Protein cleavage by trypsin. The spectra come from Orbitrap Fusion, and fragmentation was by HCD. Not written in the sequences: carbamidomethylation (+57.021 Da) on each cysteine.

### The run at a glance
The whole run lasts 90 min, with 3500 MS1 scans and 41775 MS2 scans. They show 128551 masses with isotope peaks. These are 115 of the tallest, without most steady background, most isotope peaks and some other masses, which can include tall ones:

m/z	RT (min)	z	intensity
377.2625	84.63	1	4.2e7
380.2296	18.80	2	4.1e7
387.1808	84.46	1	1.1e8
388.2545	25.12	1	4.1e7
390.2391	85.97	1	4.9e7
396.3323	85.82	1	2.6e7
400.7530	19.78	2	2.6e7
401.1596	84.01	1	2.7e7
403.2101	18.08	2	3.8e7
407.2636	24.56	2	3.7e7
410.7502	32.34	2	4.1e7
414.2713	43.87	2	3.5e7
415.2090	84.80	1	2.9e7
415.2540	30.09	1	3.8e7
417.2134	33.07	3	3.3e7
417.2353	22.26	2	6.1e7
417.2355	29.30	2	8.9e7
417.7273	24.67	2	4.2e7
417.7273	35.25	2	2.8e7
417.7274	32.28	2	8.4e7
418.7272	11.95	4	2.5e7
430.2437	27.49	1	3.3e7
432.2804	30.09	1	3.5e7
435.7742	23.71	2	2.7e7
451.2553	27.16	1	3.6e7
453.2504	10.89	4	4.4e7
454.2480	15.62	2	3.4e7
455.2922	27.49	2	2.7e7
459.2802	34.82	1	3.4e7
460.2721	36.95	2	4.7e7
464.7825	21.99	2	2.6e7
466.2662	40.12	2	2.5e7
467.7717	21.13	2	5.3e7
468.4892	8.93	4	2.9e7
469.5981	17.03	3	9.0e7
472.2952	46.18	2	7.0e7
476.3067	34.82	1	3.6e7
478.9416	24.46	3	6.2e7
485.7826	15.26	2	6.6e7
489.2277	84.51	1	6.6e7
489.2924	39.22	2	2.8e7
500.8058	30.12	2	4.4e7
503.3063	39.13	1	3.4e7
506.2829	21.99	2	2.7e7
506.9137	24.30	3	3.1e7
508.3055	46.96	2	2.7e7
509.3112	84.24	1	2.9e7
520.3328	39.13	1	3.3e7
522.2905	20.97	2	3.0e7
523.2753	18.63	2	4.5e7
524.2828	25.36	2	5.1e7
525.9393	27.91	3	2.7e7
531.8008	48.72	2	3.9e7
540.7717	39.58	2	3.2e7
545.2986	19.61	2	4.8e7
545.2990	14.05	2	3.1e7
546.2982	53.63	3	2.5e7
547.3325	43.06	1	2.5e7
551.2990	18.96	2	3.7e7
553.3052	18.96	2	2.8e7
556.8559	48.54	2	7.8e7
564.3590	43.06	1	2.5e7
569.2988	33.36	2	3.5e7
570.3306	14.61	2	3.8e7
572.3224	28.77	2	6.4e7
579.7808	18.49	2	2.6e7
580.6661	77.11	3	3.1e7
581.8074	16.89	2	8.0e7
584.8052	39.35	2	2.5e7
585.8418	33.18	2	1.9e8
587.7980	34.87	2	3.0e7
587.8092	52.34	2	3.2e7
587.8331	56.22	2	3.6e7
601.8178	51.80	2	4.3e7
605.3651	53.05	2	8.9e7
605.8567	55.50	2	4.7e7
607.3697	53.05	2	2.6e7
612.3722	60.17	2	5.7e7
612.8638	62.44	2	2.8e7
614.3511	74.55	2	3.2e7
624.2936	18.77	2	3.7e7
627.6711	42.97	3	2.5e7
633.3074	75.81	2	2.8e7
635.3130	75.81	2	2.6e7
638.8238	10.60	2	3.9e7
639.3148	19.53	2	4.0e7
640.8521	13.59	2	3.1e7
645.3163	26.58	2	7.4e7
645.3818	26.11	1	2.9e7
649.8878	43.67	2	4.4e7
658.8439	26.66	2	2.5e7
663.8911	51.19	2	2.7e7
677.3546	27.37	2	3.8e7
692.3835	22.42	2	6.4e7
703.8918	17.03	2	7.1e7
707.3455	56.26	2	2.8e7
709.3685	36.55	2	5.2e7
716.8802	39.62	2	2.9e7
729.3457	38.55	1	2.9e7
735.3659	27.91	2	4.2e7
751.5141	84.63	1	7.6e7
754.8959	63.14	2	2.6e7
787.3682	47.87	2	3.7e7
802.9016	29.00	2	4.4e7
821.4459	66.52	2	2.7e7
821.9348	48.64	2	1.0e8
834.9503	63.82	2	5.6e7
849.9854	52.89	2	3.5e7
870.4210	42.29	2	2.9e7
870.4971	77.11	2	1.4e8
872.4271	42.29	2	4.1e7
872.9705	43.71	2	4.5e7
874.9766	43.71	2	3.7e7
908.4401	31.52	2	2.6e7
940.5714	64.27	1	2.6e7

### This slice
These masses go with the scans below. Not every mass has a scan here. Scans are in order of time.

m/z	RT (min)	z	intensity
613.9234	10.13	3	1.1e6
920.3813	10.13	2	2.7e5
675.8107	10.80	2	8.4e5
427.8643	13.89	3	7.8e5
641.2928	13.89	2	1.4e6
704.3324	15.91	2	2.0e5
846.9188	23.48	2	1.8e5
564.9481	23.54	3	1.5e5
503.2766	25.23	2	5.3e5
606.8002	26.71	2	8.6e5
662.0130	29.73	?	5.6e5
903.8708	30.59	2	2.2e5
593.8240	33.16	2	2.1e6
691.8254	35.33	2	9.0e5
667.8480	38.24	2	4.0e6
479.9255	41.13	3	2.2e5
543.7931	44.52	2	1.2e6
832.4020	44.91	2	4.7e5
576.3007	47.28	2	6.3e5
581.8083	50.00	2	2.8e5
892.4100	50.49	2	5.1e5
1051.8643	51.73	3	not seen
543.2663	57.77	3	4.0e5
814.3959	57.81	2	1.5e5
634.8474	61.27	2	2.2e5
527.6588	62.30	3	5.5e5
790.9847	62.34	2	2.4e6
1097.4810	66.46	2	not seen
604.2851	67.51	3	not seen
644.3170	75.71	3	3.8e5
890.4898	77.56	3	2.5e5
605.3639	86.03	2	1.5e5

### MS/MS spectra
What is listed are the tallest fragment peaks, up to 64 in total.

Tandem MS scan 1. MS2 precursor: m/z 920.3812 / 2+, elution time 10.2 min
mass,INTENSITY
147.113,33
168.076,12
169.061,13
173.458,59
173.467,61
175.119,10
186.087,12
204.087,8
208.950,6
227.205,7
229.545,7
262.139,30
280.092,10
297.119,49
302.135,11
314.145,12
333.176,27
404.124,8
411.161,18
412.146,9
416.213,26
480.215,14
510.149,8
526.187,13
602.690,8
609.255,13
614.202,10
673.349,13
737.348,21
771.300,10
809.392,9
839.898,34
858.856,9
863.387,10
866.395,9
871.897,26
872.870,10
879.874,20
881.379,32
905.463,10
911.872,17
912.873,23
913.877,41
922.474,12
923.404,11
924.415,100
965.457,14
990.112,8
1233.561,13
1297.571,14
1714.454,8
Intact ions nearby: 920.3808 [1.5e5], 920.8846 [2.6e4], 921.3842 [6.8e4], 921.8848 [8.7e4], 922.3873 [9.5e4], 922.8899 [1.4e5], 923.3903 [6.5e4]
Interpretation: QGQDDSEDVEKEM[Oxidation]ADK
Assignment confidence: 99%
Also possible: -
Ion assignments: 147.113 [y1] | 168.076 [b2-H2O] | 169.061 [b2-NH3] | 186.087 [b2] | 262.139 [y2] | 297.119 [b3-NH3] | 314.145 [b3] | 333.176 [y3] | 411.161 [b4-H2O] | 412.146 [b4-NH3] | 416.213 [y4-CH4SO] | 480.215 [y4] | 526.187 [b5-H2O] | 609.255 [y5] | 614.202 [b6-NH3] | 673.349 [y6-CH4SO] | 737.348 [y6] | 866.395 [y7] | 911.872 [precursor-NH3^2] | 965.457 [y8]

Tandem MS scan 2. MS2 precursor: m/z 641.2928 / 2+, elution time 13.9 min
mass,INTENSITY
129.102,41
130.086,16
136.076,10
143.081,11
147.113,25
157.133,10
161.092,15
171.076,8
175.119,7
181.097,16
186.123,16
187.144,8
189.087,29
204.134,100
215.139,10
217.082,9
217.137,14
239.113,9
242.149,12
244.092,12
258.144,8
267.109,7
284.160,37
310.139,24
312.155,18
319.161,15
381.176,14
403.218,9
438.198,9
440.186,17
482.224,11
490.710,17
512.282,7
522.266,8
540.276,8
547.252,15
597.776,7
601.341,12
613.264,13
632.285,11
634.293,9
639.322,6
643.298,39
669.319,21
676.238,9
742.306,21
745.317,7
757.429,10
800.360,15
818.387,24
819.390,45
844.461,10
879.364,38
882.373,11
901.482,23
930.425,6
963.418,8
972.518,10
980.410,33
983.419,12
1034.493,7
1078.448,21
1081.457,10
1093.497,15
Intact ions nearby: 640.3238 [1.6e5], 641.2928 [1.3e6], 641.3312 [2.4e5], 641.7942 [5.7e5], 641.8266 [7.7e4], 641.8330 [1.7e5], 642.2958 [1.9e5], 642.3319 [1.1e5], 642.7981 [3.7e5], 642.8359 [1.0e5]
Interpretation: STLTHEMYDGK
Assignment confidence: 99%
Also possible: -
Ion assignments: 129.102 [y1-H2O] | 130.086 [y1-NH3] | 136.076 [imm. Y] | 147.113 [y1] | 161.092 [a2] | 171.076 [b2-H2O] | 186.123 [y2-H2O] | 187.144 [int(TL-CO)] | 189.087 [b2] | 204.134 [y2] | 215.139 [int(TL)] | 239.113 [int(TH)] | 267.109 [int(HE)] | 284.160 [b3-H2O] | 319.161 [y3] | 403.218 [b4] | 440.186 [y7^2] | 482.224 [y4] | 490.710 [y8^2] | 512.282 [a5] | 522.266 [b5-H2O] | 540.276 [b5] | 547.252 [y9^2] | 597.776 [y10^2] | 613.264 [y5] | 632.285 [precursor-H2O^2] | 669.319 [b6] | 742.306 [y6] | 800.360 [b7] | 879.364 [y7] | 963.418 [b8] | 980.410 [y8] | 1078.448 [b9] | 1093.497 [y9]

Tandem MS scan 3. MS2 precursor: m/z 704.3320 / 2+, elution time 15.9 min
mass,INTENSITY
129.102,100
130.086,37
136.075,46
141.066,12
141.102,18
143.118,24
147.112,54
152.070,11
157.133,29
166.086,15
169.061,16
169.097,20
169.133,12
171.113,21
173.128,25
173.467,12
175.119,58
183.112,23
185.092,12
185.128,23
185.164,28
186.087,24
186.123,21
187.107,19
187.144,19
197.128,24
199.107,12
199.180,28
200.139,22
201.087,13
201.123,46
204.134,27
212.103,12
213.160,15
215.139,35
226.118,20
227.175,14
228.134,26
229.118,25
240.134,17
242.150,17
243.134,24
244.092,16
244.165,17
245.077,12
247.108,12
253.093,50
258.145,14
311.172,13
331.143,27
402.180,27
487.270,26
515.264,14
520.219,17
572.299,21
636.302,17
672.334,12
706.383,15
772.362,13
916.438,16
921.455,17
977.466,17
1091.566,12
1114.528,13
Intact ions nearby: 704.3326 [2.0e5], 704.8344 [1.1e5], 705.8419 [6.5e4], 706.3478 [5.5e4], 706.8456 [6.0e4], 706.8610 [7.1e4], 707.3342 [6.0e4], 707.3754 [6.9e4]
Interpretation: HDSFITAPM[Oxidation]STGK
Assignment confidence: 90%
Also possible: -
Ion assignments: 129.102 [y1-H2O] | 130.086 [y1-NH3] | 147.112 [y1] | 186.123 [y2-H2O] | 187.107 [y2-NH3] | 204.134 [y2] | 253.093 [b2] | 572.299 [y6-CH4SO] | 636.302 [y6] | 672.334 [precursor-CH4SO^2] | 772.362 [b7] | 1091.566 [y11-CH4SO]

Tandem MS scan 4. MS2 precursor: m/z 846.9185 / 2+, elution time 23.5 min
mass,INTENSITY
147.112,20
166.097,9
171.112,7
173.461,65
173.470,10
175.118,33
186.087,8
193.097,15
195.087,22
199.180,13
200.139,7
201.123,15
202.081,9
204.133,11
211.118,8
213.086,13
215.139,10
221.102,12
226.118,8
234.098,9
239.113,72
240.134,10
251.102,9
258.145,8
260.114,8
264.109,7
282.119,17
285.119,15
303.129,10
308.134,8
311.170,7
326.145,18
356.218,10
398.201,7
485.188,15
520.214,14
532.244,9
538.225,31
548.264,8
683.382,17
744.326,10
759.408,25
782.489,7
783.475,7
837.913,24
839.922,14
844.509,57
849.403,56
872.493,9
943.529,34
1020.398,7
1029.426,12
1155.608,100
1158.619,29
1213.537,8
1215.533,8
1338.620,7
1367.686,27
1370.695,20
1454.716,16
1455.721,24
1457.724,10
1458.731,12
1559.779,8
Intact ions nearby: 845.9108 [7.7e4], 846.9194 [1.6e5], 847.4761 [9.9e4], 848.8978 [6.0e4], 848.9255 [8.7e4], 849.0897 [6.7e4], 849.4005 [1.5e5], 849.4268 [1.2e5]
Interpretation: HTSPDPDAIGSQAGLAR
Assignment confidence: 90%
Also possible: -
Ion assignments: 175.118 [y1] | 211.118 [a2] | 221.102 [b2-H2O] | 239.113 [b2] | 240.134 [int(IGS-H2O)] | 258.145 [int(IGS)] | 308.134 [b3-H2O] | 326.145 [b3] | 520.214 [b5-H2O] | 538.225 [b5] | 759.408 [y8] | 837.913 [precursor-H2O^2] | 872.493 [y9] | 943.529 [y10] | 1155.608 [y12] | 1367.686 [y14] | 1454.716 [y15] | 1455.721 [y15+i]

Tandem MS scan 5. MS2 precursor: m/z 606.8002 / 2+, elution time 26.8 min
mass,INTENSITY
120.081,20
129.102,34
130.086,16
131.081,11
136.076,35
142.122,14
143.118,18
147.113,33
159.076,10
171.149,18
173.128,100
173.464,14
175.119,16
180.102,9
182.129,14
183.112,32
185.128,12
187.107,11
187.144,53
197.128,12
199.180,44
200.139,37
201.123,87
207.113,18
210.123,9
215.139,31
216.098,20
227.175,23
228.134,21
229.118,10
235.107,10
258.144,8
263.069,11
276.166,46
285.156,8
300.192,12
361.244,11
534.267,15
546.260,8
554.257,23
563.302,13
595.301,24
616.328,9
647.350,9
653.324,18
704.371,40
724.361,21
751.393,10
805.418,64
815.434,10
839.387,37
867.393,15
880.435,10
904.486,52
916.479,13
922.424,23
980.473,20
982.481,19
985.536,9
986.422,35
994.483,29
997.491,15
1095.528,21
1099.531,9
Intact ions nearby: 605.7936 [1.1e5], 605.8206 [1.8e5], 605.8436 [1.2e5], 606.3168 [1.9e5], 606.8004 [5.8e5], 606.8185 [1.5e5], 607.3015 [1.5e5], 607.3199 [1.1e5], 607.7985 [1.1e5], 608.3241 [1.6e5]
Interpretation: ILM[Oxidation]DAVYDTR
Assignment confidence: 99%
Also possible: -
Ion assignments: 136.076 [imm. Y] | 175.119 [y1] | 199.180 [a2] | 227.175 [b2] | 276.166 [y2] | 554.257 [y4] | 653.324 [y5] | 724.361 [y6] | 839.387 [y7] | 922.424 [y8-CH4SO] | 986.422 [y8]

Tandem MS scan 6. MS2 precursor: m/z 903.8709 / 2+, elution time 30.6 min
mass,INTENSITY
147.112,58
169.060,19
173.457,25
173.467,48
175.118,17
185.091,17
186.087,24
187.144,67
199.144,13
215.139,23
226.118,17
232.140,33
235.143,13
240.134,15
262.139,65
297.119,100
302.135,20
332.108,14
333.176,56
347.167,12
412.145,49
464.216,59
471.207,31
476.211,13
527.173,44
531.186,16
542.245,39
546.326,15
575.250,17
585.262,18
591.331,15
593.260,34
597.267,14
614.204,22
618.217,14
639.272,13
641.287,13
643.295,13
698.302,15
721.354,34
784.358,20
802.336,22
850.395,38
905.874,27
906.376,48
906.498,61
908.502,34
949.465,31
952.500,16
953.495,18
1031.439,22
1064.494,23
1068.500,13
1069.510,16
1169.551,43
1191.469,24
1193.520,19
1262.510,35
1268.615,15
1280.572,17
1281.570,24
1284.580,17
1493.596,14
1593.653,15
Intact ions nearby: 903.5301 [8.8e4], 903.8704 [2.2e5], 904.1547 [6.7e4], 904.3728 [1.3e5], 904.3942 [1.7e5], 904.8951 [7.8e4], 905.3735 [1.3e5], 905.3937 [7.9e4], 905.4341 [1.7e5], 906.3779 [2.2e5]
Compared with scan 1, the neutral mass is about 33.02 Da lighter. Recurring here: that scan's y1, y2 and y3.
Interpretation: [Gln->pyro-Glu]-QGQDDSEDVEKEMADK
Assignment confidence: 99%
Also possible: -
Ion assignments: 147.112 [y1] | 169.060 [b2] | 186.087 [int(GQ)] | 262.139 [y2] | 297.119 [b3] | 332.108 [int(DSE)] | 333.176 [y3] | 412.145 [b4] | 464.216 [y4] | 527.173 [b5] | 575.250 [y5-H2O] | 593.260 [y5] | 597.267 [y10^2] | 614.204 [b6] | 698.302 [y12^2] | 721.354 [y6] | 850.395 [y7] | 949.465 [y8] | 1064.494 [y9] | 1280.572 [y11] | 1281.570 [y11+i] | 1493.596 [y13-NH3]

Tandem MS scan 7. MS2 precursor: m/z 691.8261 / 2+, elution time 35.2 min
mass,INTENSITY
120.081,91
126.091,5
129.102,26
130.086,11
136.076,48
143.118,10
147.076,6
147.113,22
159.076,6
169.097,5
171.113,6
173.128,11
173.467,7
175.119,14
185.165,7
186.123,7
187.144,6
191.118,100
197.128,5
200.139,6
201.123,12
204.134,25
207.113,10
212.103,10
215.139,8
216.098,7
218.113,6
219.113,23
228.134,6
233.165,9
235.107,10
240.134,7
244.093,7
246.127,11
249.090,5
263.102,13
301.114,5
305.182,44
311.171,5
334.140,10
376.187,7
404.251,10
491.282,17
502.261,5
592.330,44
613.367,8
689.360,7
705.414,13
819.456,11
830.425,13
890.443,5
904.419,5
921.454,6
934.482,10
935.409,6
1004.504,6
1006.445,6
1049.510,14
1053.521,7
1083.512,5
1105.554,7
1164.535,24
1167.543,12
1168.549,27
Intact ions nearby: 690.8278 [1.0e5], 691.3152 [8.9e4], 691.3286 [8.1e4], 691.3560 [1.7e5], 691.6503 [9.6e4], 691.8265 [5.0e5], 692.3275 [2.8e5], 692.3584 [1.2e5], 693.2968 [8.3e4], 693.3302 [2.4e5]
Interpretation: AFDDDNITSVTGK
Assignment confidence: 99%
Also possible: -
Ion assignments: 120.081 [imm. F] | 129.102 [y1-H2O] | 130.086 [y1-NH3] | 147.113 [y1] | 159.076 [int(TG)] | 173.128 [int(VT-CO)] | 186.123 [y2-H2O] | 187.144 [int(IT-CO)] | 191.118 [a2] | 197.128 [int(IT-H2O)] | 200.139 [int(NI-CO)] | 201.123 [int(VT)] | 204.134 [y2] | 215.139 [int(IT)] | 219.113 [b2] | 228.134 [int(NI)] | 235.107 [int(FD-CO)] | 263.102 [int(FD)] | 305.182 [y3] | 334.140 [b3] | 404.251 [y4] | 491.282 [y5] | 592.330 [y6] | 705.414 [y7] | 819.456 [y8] | 934.482 [y9] | 1049.510 [y10] | 1164.535 [y11]

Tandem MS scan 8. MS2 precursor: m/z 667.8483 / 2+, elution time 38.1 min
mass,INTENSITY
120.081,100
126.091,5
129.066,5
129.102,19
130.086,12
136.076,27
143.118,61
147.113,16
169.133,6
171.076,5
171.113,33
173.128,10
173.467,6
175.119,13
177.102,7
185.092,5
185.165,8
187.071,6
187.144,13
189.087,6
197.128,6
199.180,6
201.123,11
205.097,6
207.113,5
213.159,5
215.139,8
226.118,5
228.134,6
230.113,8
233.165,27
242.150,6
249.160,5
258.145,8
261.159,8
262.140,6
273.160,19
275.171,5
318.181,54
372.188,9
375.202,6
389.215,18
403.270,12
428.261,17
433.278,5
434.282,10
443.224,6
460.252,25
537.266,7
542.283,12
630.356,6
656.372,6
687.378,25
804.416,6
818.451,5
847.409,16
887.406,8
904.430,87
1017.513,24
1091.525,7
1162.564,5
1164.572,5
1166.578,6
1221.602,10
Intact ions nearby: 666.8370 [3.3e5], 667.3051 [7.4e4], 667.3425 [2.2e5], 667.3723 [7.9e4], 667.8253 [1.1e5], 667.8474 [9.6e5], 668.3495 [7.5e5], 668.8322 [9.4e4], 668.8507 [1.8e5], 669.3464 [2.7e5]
Interpretation: IGFIGCGGIANQK
Assignment confidence: 99%
Also possible: -
Ion assignments: 120.081 [imm. F] | 129.102 [y1-H2O] | 130.086 [y1-NH3] | 143.118 [a2] | 147.113 [y1] | 171.113 [b2] | 177.102 [int(GF-CO)] | 205.097 [int(GF)] | 228.134 [int(GGI)] | 233.165 [int(FI-CO)] | 242.150 [int(GIA)] | 258.145 [y2-NH3] | 261.159 [int(FI)] | 275.171 [y2] | 318.181 [b3] | 372.188 [y3-NH3] | 375.202 [int(GFIG)] | 389.215 [y3] | 443.224 [y4-NH3] | 460.252 [y4] | 630.356 [y6] | 687.378 [y7] | 847.409 [y8] | 887.406 [y9-NH3] | 904.430 [y9] | 1017.513 [y10] | 1164.572 [y11] | 1221.602 [y12]

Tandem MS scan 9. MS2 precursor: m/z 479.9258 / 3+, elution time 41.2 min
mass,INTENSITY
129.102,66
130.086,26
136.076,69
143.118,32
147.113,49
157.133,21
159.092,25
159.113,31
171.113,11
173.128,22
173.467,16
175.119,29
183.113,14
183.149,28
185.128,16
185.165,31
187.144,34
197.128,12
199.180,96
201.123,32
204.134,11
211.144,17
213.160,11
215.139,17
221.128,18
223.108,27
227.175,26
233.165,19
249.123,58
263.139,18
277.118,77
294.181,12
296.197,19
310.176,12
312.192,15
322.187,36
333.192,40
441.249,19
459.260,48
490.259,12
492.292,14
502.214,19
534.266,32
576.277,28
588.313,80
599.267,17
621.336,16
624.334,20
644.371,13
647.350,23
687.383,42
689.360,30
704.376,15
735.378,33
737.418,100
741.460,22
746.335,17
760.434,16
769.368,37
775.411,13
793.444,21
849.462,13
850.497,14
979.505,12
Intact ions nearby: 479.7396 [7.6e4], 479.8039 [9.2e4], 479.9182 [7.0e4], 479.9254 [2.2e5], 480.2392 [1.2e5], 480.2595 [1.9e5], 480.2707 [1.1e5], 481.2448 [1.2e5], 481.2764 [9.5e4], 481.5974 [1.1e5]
Interpretation: PLTFPLSDEYKK
Assignment confidence: 85%
Also possible: -
Ion assignments: 129.102 [y1-H2O] | 130.086 [y1-NH3] | 136.076 [imm. Y] | 147.113 [y1] | 183.149 [a2] | 211.144 [b2] | 294.181 [b3-H2O] | 312.192 [b3] | 441.249 [b4-H2O] | 459.260 [b4] | 490.259 [y8^2] | 769.368 [y6] | 979.505 [y8]

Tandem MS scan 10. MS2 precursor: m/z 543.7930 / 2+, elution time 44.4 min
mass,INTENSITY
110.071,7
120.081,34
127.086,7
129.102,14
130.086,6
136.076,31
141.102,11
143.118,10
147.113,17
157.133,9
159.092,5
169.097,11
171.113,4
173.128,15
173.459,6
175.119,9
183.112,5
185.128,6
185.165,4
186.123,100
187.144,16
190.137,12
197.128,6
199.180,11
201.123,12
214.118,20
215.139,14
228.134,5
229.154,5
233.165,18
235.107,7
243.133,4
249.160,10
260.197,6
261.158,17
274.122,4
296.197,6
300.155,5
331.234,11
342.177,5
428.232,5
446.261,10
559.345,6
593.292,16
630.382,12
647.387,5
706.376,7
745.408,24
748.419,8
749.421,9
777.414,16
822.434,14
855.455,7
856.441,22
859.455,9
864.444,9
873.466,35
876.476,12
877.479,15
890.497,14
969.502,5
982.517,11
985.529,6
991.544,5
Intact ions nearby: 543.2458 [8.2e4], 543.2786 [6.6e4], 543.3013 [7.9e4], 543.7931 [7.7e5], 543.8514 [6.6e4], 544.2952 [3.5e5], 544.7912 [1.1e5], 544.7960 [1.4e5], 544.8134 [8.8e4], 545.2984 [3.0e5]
Interpretation: NVQDALDALK
Assignment confidence: 99%
Also possible: -
Ion assignments: 129.102 [y1-H2O] | 130.086 [y1-NH3] | 147.113 [y1] | 186.123 [a2] | 214.118 [b2] | 260.197 [y2] | 300.155 [int(DAL)] | 331.234 [y3] | 342.177 [b3] | 428.232 [y8-H2O^2] | 446.261 [y4] | 559.345 [y5] | 630.382 [y6] | 745.408 [y7] | 855.455 [y8-H2O] | 856.441 [y8-NH3] | 873.466 [y8]

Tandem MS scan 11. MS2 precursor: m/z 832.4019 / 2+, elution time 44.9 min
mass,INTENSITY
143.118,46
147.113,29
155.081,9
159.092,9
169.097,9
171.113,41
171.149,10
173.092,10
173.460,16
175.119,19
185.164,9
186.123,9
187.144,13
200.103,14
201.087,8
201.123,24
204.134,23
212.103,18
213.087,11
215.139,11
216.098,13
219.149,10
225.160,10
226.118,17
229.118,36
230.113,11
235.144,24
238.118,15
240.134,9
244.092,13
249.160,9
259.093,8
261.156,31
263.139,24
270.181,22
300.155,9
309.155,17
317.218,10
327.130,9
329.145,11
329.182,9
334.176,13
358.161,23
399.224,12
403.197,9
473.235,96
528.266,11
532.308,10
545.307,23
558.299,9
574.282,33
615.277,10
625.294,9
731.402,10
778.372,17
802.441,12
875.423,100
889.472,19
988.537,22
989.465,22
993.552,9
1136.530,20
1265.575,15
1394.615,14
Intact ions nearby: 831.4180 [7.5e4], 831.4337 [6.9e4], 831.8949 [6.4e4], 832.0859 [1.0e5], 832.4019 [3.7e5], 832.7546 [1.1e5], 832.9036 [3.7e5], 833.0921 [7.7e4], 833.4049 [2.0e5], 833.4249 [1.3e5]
Interpretation: AVVEEFNPGFTPN[Deamidated]NK
Assignment confidence: 90%
Also possible: AVVEEFNPGFTPNN[Deamidated]K, 5%
The site of the modification is ambiguous.
Ion assignments (best match): 143.118 [a2] | 147.113 [y1] | 155.081 [int(PG)] | 171.113 [b2] | 201.123 [int(VE-CO)] | 212.103 [int(NP)] | 213.087 [int(PN[Deamidated])] | 229.118 [int(VE)] | 259.093 [int(EE)] | 261.156 [y2] | 270.181 [b3] | 327.130 [int(PN[Deamidated]N)] | 358.161 [int(VEE)] | 399.224 [b4] | 403.197 [int(PGFT)] | 473.235 [y4] | 528.266 [b5] | 574.282 [y5] | 615.277 [int(PGFTPN[Deamidated])] | 778.372 [y7] | 875.423 [y8] | 989.465 [y9] | 1136.530 [y10] | 1265.575 [y11] | 1394.615 [y12]

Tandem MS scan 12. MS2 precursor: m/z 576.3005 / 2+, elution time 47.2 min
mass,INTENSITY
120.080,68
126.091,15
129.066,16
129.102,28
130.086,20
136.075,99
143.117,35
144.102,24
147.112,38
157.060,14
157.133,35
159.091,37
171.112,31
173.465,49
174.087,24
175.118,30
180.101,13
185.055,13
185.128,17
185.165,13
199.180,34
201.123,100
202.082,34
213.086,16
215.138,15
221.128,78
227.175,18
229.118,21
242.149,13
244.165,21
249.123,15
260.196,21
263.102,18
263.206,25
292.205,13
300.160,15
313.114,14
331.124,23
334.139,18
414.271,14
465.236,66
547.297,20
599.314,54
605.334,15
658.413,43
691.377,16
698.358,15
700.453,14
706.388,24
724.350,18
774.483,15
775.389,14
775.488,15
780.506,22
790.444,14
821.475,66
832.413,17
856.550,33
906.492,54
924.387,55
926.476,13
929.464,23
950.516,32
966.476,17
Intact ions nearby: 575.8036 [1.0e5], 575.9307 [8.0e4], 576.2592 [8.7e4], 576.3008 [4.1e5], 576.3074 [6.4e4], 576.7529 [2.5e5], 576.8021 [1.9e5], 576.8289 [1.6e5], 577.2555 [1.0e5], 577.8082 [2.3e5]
Interpretation: NSEYGLDILK
Assignment confidence: 99%
Also possible: -
Ion assignments: 129.102 [y1-H2O] | 130.086 [y1-NH3] | 136.075 [imm. Y] | 147.112 [y1] | 174.087 [a2] | 185.055 [b2-NH3] | 202.082 [b2] | 260.196 [y2] | 313.114 [b3-H2O] | 331.124 [b3] | 658.413 [y6] | 821.475 [y7] | 950.516 [y8]

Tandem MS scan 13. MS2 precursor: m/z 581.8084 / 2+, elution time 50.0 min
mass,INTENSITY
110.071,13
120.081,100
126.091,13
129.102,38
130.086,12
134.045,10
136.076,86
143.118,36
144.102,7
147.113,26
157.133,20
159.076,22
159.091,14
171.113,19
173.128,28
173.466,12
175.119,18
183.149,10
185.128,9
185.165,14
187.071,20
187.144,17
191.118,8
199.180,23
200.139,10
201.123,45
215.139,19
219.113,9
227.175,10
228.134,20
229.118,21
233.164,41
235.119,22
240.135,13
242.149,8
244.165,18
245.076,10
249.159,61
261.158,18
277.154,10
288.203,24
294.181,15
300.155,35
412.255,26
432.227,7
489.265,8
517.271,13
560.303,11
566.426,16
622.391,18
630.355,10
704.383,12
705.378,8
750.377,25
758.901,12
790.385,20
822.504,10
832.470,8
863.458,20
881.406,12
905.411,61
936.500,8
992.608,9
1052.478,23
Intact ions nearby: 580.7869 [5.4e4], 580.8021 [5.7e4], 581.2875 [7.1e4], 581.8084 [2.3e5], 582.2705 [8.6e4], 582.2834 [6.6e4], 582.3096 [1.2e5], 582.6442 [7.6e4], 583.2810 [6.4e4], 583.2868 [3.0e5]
Interpretation: DALLW[Trp->Kynurenin]AVENK
Assignment confidence: 90%
Also possible: -
Ion assignments: 129.102 [y1-H2O] | 130.086 [y1-NH3] | 147.113 [y1] | 159.076 [a2] | 159.091 [imm. W] | 187.071 [b2] | 261.158 [y2] | 300.155 [b3] | 489.265 [y4] | 560.303 [y5] | 750.377 [y6] | 863.458 [y7]

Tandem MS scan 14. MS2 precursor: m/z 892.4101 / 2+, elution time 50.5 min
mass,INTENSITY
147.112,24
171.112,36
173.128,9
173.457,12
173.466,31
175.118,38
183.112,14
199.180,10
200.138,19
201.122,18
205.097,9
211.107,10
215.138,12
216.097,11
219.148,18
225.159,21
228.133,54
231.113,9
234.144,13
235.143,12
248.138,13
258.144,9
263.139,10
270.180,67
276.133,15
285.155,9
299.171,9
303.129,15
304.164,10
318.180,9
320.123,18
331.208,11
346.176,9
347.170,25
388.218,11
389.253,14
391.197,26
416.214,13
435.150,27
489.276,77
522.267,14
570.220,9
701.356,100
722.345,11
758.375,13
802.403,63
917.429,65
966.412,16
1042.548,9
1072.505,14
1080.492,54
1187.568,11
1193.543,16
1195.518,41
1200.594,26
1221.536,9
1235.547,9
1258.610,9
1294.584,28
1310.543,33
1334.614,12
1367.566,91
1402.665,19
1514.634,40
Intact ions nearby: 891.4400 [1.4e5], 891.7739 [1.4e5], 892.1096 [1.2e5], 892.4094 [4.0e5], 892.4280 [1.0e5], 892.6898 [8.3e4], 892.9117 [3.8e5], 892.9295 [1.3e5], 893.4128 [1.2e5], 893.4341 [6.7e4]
Interpretation: LGVFGDDYDTPDGTGVR
Assignment confidence: 99%
Also possible: -
Ion assignments: 171.112 [b2] | 175.118 [y1] | 205.097 [int(FG)] | 216.097 [int(GTG)] | 258.144 [int(TGV)] | 270.180 [b3] | 304.164 [int(GVF)] | 320.123 [int(FGD)] | 331.208 [y3] | 435.150 [int(FGDD)] | 489.276 [y5] | 701.356 [y7] | 802.403 [y8] | 917.429 [y9] | 1080.492 [y10] | 1195.518 [y11] | 1310.543 [y12] | 1367.566 [y13] | 1514.634 [y14]

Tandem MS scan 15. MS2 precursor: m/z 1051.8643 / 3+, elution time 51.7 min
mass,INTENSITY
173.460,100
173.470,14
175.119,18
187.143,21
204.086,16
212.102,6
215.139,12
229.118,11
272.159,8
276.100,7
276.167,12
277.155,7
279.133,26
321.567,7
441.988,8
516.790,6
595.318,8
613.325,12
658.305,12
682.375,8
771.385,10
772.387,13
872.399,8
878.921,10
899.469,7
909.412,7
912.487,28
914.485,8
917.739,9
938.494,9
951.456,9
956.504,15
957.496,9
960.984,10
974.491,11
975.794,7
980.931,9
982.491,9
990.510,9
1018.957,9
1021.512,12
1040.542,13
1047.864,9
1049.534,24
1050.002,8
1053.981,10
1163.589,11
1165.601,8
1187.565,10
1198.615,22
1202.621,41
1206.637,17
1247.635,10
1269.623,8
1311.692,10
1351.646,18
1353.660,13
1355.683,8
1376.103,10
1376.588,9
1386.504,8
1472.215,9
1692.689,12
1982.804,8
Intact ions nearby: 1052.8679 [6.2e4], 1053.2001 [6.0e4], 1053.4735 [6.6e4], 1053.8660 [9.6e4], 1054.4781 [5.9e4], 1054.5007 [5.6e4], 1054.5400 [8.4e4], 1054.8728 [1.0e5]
Interpretation: TIYSAEYSDAKDADLVVISAGAPQKPGETR isolated at M+1
Assignment confidence: 90%
Also possible: -
Ion assignments: 175.119 [y1] | 187.143 [a2] | 215.139 [b2] | 276.167 [y2] | 912.487 [y8] | 1021.512 [b19^2] | 1040.542 [y10] | 1198.615 [y12] | 1311.692 [y13]

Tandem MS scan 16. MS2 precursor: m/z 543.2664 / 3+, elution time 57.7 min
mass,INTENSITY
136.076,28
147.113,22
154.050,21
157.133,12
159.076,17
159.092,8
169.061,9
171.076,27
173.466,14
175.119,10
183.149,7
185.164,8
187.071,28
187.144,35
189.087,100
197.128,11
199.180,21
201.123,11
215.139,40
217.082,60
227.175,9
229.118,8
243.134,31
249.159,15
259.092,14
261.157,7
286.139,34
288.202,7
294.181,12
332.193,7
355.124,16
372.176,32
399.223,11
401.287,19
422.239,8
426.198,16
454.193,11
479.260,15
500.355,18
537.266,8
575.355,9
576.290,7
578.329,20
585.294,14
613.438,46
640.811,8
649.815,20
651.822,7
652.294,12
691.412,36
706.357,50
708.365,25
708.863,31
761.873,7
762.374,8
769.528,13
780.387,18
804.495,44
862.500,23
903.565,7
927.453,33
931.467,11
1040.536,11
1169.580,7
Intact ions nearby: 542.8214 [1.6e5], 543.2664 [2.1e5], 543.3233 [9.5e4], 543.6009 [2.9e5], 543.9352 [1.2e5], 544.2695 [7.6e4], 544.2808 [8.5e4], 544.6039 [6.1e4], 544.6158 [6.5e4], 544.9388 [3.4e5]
Interpretation: SELEEIFKDDQFK
Assignment confidence: 99%
Also possible: -
Ion assignments: 147.113 [y1] | 189.087 [a2] | 217.082 [b2] | 294.181 [y2] | 372.176 [int(ELE)] | 422.239 [y3] | 537.266 [y4] | 576.290 [y9-H2O^2] | 585.294 [y9^2] | 640.811 [y10-H2O^2] | 649.815 [y10^2] | 652.294 [y5] | 706.357 [y11^2] | 761.873 [y12-H2O^2] | 762.374 [y6-H2O] | 780.387 [y6] | 927.453 [y7] | 1040.536 [y8] | 1169.580 [y9]

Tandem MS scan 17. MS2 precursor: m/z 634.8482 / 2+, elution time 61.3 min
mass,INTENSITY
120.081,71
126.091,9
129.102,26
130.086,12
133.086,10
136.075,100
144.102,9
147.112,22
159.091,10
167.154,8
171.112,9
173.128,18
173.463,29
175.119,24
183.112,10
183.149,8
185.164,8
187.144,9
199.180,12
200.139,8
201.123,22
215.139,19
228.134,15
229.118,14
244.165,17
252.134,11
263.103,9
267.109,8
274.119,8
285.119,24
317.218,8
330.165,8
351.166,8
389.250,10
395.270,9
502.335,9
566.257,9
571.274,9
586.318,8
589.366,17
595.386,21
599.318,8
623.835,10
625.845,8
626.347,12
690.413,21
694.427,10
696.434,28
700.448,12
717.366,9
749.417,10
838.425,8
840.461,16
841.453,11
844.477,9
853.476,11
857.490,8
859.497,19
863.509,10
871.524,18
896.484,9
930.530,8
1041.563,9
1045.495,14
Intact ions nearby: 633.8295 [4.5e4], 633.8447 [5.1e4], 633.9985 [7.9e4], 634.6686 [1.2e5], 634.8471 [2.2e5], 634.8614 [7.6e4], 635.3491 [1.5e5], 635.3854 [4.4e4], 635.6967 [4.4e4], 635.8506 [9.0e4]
Interpretation: IN[Deamidated]TVLQSAFFK
Assignment confidence: 65%
Also possible: -
Ion assignments: 120.081 [imm. F] | 129.102 [y1-H2O] | 130.086 [y1-NH3] | 147.112 [y1] | 201.123 [a2] | 229.118 [b2] | 330.165 [b3] | 599.318 [y5] | 625.845 [precursor-H2O^2] | 626.347 [precursor-H2O^2+i] | 840.461 [y7]

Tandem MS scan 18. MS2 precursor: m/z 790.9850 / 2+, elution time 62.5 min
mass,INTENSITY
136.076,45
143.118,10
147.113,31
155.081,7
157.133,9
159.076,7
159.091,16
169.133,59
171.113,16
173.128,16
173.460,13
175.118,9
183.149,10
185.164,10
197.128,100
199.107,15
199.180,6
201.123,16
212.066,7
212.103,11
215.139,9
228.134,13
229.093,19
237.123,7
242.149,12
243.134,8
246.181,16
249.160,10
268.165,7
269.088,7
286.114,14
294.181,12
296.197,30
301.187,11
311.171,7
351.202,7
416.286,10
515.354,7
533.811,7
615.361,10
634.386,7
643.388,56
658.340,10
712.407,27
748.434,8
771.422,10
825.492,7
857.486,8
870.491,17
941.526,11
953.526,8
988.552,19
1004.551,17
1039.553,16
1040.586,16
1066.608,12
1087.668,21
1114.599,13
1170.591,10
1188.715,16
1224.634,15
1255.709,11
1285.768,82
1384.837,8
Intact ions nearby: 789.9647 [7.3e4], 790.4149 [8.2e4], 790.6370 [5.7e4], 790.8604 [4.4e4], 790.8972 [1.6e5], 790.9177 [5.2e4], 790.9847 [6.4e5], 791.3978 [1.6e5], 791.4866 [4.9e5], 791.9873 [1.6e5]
Interpretation: VPVPTGSTTLLVAVVK
Assignment confidence: 99%
Also possible: -
Ion assignments: 143.118 [int(VA-CO)] | 147.113 [y1] | 159.076 [int(TG)] | 169.133 [a2] | 171.113 [int(VA)] | 197.128 [b2] | 199.107 [int(PT)] | 215.139 [int(TL)] | 246.181 [y2] | 296.197 [b3] | 416.286 [y4] | 515.354 [y5] | 634.386 [y13-H2O^2] | 643.388 [y13^2] | 953.526 [b10] | 1066.608 [b11] | 1087.668 [y11] | 1188.715 [y12] | 1285.768 [y13] | 1384.837 [y14]
Probably co-isolated: NNGAGYFLEHLAFK/2 at m/z 790.90, with 229.093 [b2] | 286.114 [b3] | 294.181 [y2] | 615.361 [y5] | 857.486 [y7] | 1004.551 [y8] | 1224.634 [y10]

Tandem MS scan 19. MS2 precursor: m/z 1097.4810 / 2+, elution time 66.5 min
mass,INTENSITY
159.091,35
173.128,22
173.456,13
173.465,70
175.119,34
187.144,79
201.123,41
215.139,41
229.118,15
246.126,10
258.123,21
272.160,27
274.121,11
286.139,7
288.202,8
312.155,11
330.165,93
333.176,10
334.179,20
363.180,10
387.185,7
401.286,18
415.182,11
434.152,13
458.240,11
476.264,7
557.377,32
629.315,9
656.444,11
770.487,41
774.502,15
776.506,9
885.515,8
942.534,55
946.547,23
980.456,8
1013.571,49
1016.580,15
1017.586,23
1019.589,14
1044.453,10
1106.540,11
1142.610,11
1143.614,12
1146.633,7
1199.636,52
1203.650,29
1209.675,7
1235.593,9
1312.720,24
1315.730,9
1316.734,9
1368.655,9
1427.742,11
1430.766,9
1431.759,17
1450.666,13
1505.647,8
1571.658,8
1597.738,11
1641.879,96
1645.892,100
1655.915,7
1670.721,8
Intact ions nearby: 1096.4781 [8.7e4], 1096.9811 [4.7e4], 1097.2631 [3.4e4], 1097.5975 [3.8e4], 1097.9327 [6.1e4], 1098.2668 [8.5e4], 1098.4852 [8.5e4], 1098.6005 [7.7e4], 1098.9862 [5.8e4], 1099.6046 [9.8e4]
Interpretation: CLCYFNTETNCAAILGMR
Assignment confidence: 90%
Also possible: -
Ion assignments: 175.119 [y1] | 246.126 [a2] | 274.121 [b2] | 363.180 [y3] | 434.152 [b3] | 476.264 [y4] | 1106.540 [y10] | 1235.593 [y11] | 1450.666 [y13] | 1597.738 [y14]

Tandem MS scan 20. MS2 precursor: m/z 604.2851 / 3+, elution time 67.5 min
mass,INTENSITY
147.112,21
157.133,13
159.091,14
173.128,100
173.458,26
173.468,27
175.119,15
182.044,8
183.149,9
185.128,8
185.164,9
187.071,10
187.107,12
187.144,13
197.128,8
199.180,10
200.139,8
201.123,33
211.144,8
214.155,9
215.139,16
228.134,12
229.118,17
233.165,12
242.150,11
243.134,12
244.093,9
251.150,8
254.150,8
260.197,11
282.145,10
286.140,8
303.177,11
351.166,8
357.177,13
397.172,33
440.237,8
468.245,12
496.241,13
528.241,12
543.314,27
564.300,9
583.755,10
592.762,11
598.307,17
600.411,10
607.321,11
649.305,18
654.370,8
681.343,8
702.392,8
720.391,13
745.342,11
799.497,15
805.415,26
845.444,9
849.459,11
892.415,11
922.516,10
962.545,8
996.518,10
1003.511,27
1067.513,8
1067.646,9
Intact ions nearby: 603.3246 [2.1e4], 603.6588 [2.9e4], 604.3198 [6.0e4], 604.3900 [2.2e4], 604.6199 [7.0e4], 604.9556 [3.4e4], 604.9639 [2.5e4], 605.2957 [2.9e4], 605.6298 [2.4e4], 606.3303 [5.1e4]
Interpretation: EGLDVLEYFM[Oxidation]SAHGAR
Assignment confidence: 99%
Also possible: -
Ion assignments: 175.119 [y1] | 187.071 [b2] | 282.145 [b3-H2O] | 286.140 [int(GLD)] | 303.177 [y3] | 397.172 [b4-H2O] | 440.237 [y4] | 496.241 [b5-H2O] | 528.241 [y9^2] | 583.755 [y10-H2O^2] | 592.762 [y10^2] | 598.307 [y6] | 649.305 [y11^2] | 681.343 [y7-CH4SO] | 745.342 [y7] | 892.415 [y8]

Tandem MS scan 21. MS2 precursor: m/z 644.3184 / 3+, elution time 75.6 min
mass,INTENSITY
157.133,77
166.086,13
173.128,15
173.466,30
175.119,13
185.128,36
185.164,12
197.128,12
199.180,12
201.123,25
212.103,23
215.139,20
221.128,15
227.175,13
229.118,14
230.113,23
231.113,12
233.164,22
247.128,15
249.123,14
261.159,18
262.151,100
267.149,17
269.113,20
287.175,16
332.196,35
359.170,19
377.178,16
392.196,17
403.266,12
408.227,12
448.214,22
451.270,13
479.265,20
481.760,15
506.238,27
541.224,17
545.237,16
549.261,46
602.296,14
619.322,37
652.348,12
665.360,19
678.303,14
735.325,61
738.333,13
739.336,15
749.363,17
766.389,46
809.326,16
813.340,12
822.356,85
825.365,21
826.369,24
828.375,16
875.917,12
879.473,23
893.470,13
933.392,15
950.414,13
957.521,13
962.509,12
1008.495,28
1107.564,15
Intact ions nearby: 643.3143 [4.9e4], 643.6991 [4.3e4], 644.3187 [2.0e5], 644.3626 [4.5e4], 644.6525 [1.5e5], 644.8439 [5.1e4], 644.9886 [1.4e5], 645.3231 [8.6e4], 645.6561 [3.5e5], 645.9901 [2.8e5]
Interpretation: ALFTEDFVDDIFDQKK
Assignment confidence: 90%
Also possible: -
Ion assignments: 157.133 [a2] | 185.128 [b2] | 332.196 [b3] | 403.266 [y3] | 665.360 [y5] | 893.470 [y7] | 1008.495 [y8] | 1107.564 [y9]
Probably co-isolated: NPFFIFLTQSGETADSR/3 at m/z 643.98, with 175.119 [y1] | 212.103 [b2] | 262.151 [y2] | 359.170 [b3] | 377.178 [y3] | 448.214 [y4] | 506.238 [b4] | 549.261 [y5] | 619.322 [b5] | 678.303 [y6] | 735.325 [y7] | 766.389 [b6] | 822.356 [y8] | 879.473 [b7] | 950.414 [y9]

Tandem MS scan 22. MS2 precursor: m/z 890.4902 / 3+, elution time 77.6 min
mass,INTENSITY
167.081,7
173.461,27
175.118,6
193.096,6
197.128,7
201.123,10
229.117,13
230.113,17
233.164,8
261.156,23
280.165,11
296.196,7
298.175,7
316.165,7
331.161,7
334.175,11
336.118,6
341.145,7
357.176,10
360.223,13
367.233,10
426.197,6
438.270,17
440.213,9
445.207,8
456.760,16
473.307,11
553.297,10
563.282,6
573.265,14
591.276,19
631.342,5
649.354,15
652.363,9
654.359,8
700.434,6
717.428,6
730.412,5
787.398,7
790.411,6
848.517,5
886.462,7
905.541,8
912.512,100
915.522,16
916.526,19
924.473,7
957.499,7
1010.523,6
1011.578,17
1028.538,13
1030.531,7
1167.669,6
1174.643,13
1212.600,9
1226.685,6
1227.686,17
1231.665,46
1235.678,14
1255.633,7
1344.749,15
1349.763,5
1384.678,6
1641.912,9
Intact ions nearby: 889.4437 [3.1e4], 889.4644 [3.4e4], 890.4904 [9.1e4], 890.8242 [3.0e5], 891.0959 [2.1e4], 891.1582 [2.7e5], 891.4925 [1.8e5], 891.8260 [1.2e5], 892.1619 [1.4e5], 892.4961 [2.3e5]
Interpretation: VEQSFPVVAAPSILGYVPDQVLVGGK
Assignment confidence: 99%
Also possible: -
Ion assignments: 197.128 [int(PV)] | 201.123 [a2] | 229.117 [b2] | 261.156 [y3] | 280.165 [int(PSI-H2O)] | 296.196 [int(PVV)] | 298.175 [int(PSI)] | 334.175 [int(LGY)] | 341.145 [int(PDQ)] | 357.176 [b3] | 360.223 [y4] | 367.233 [int(PVVA)] | 426.197 [b4-H2O] | 438.270 [int(PVVAA)] | 440.213 [int(VPDQ)] | 456.760 [y9^2] | 473.307 [y5] | 553.297 [int(PDQVL)] | 563.282 [a5] | 573.265 [b5-H2O] | 591.276 [b5] | 631.342 [int(PSILGY)] | 652.363 [int(PDQVLV)] | 700.434 [y7] | 787.398 [b7] | 886.462 [b8] | 912.512 [y9] | 957.499 [b9] | 1010.523 [b10-H2O] | 1011.578 [y10] | 1028.538 [b10] | 1174.643 [y11] | 1231.665 [y12] | 1344.749 [y13] | 1641.912 [y16]

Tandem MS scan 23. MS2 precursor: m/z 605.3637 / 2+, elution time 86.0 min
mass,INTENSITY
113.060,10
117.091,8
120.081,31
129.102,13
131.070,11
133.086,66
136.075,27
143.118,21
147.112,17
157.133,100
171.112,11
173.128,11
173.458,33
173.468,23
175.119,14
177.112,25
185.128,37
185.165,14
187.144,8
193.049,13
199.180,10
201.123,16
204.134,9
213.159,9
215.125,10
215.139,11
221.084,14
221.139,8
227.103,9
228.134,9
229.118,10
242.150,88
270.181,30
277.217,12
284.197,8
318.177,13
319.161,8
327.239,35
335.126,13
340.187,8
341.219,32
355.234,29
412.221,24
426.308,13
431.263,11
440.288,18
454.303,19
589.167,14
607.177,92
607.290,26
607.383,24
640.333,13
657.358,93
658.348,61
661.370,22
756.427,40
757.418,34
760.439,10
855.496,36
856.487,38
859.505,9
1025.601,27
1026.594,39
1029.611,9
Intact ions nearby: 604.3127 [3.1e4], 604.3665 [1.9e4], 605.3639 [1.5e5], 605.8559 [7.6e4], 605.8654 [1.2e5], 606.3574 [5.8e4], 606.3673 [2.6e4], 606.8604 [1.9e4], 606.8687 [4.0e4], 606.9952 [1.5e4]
Interpretation: AIGLVVPELNGK
Assignment confidence: 99%
Also possible: -
Ion assignments: 129.102 [y1-H2O] | 147.112 [y1] | 157.133 [a2] | 185.128 [b2] | 204.134 [y2] | 242.150 [b3] | 270.181 [int(GLV)] | 284.197 [int(IGL)] | 318.177 [y3] | 327.239 [a4] | 340.187 [int(PEL)] | 355.234 [b4] | 426.308 [a5] | 431.263 [y4] | 454.303 [b5] | 640.333 [y6-NH3] | 657.358 [y6] | 756.427 [y7] | 855.496 [y8] | 1025.601 [y10]

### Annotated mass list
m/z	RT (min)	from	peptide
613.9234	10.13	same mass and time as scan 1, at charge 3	QGQDDSEDVEKEM[Oxidation]ADK
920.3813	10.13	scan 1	QGQDDSEDVEKEM[Oxidation]ADK
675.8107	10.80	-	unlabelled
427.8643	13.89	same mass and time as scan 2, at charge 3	STLTHEMYDGK
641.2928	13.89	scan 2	STLTHEMYDGK
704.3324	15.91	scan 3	HDSFITAPM[Oxidation]STGK
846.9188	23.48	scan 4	HTSPDPDAIGSQAGLAR
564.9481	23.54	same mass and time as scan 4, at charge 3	HTSPDPDAIGSQAGLAR
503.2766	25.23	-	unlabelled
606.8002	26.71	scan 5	ILM[Oxidation]DAVYDTR
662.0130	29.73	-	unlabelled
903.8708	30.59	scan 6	[Gln->pyro-Glu]-QGQDDSEDVEKEMADK
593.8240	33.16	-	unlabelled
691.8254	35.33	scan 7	AFDDDNITSVTGK
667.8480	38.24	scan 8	IGFIGCGGIANQK
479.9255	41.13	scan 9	PLTFPLSDEYKK
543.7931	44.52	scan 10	NVQDALDALK
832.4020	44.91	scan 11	AVVEEFNPGFTPN[Deamidated]NK (site uncertain)
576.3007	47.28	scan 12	NSEYGLDILK
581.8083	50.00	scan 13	DALLW[Trp->Kynurenin]AVENK
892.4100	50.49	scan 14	LGVFGDDYDTPDGTGVR
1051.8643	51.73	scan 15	TIYSAEYSDAKDADLVVISAGAPQKPGETR isolated at M+1
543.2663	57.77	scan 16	SELEEIFKDDQFK
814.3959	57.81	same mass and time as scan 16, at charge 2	SELEEIFKDDQFK
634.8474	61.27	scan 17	IN[Deamidated]TVLQSAFFK (uncertain)
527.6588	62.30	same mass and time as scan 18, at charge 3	VPVPTGSTTLLVAVVK
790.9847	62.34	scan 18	VPVPTGSTTLLVAVVK
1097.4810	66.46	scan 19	CLCYFNTETNCAAILGMR
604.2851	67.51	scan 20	EGLDVLEYFM[Oxidation]SAHGAR
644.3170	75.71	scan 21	ALFTEDFVDDIFDQKK
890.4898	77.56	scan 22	VEQSFPVVAAPSILGYVPDQVLVGGK
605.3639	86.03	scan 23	AIGLVVPELNGK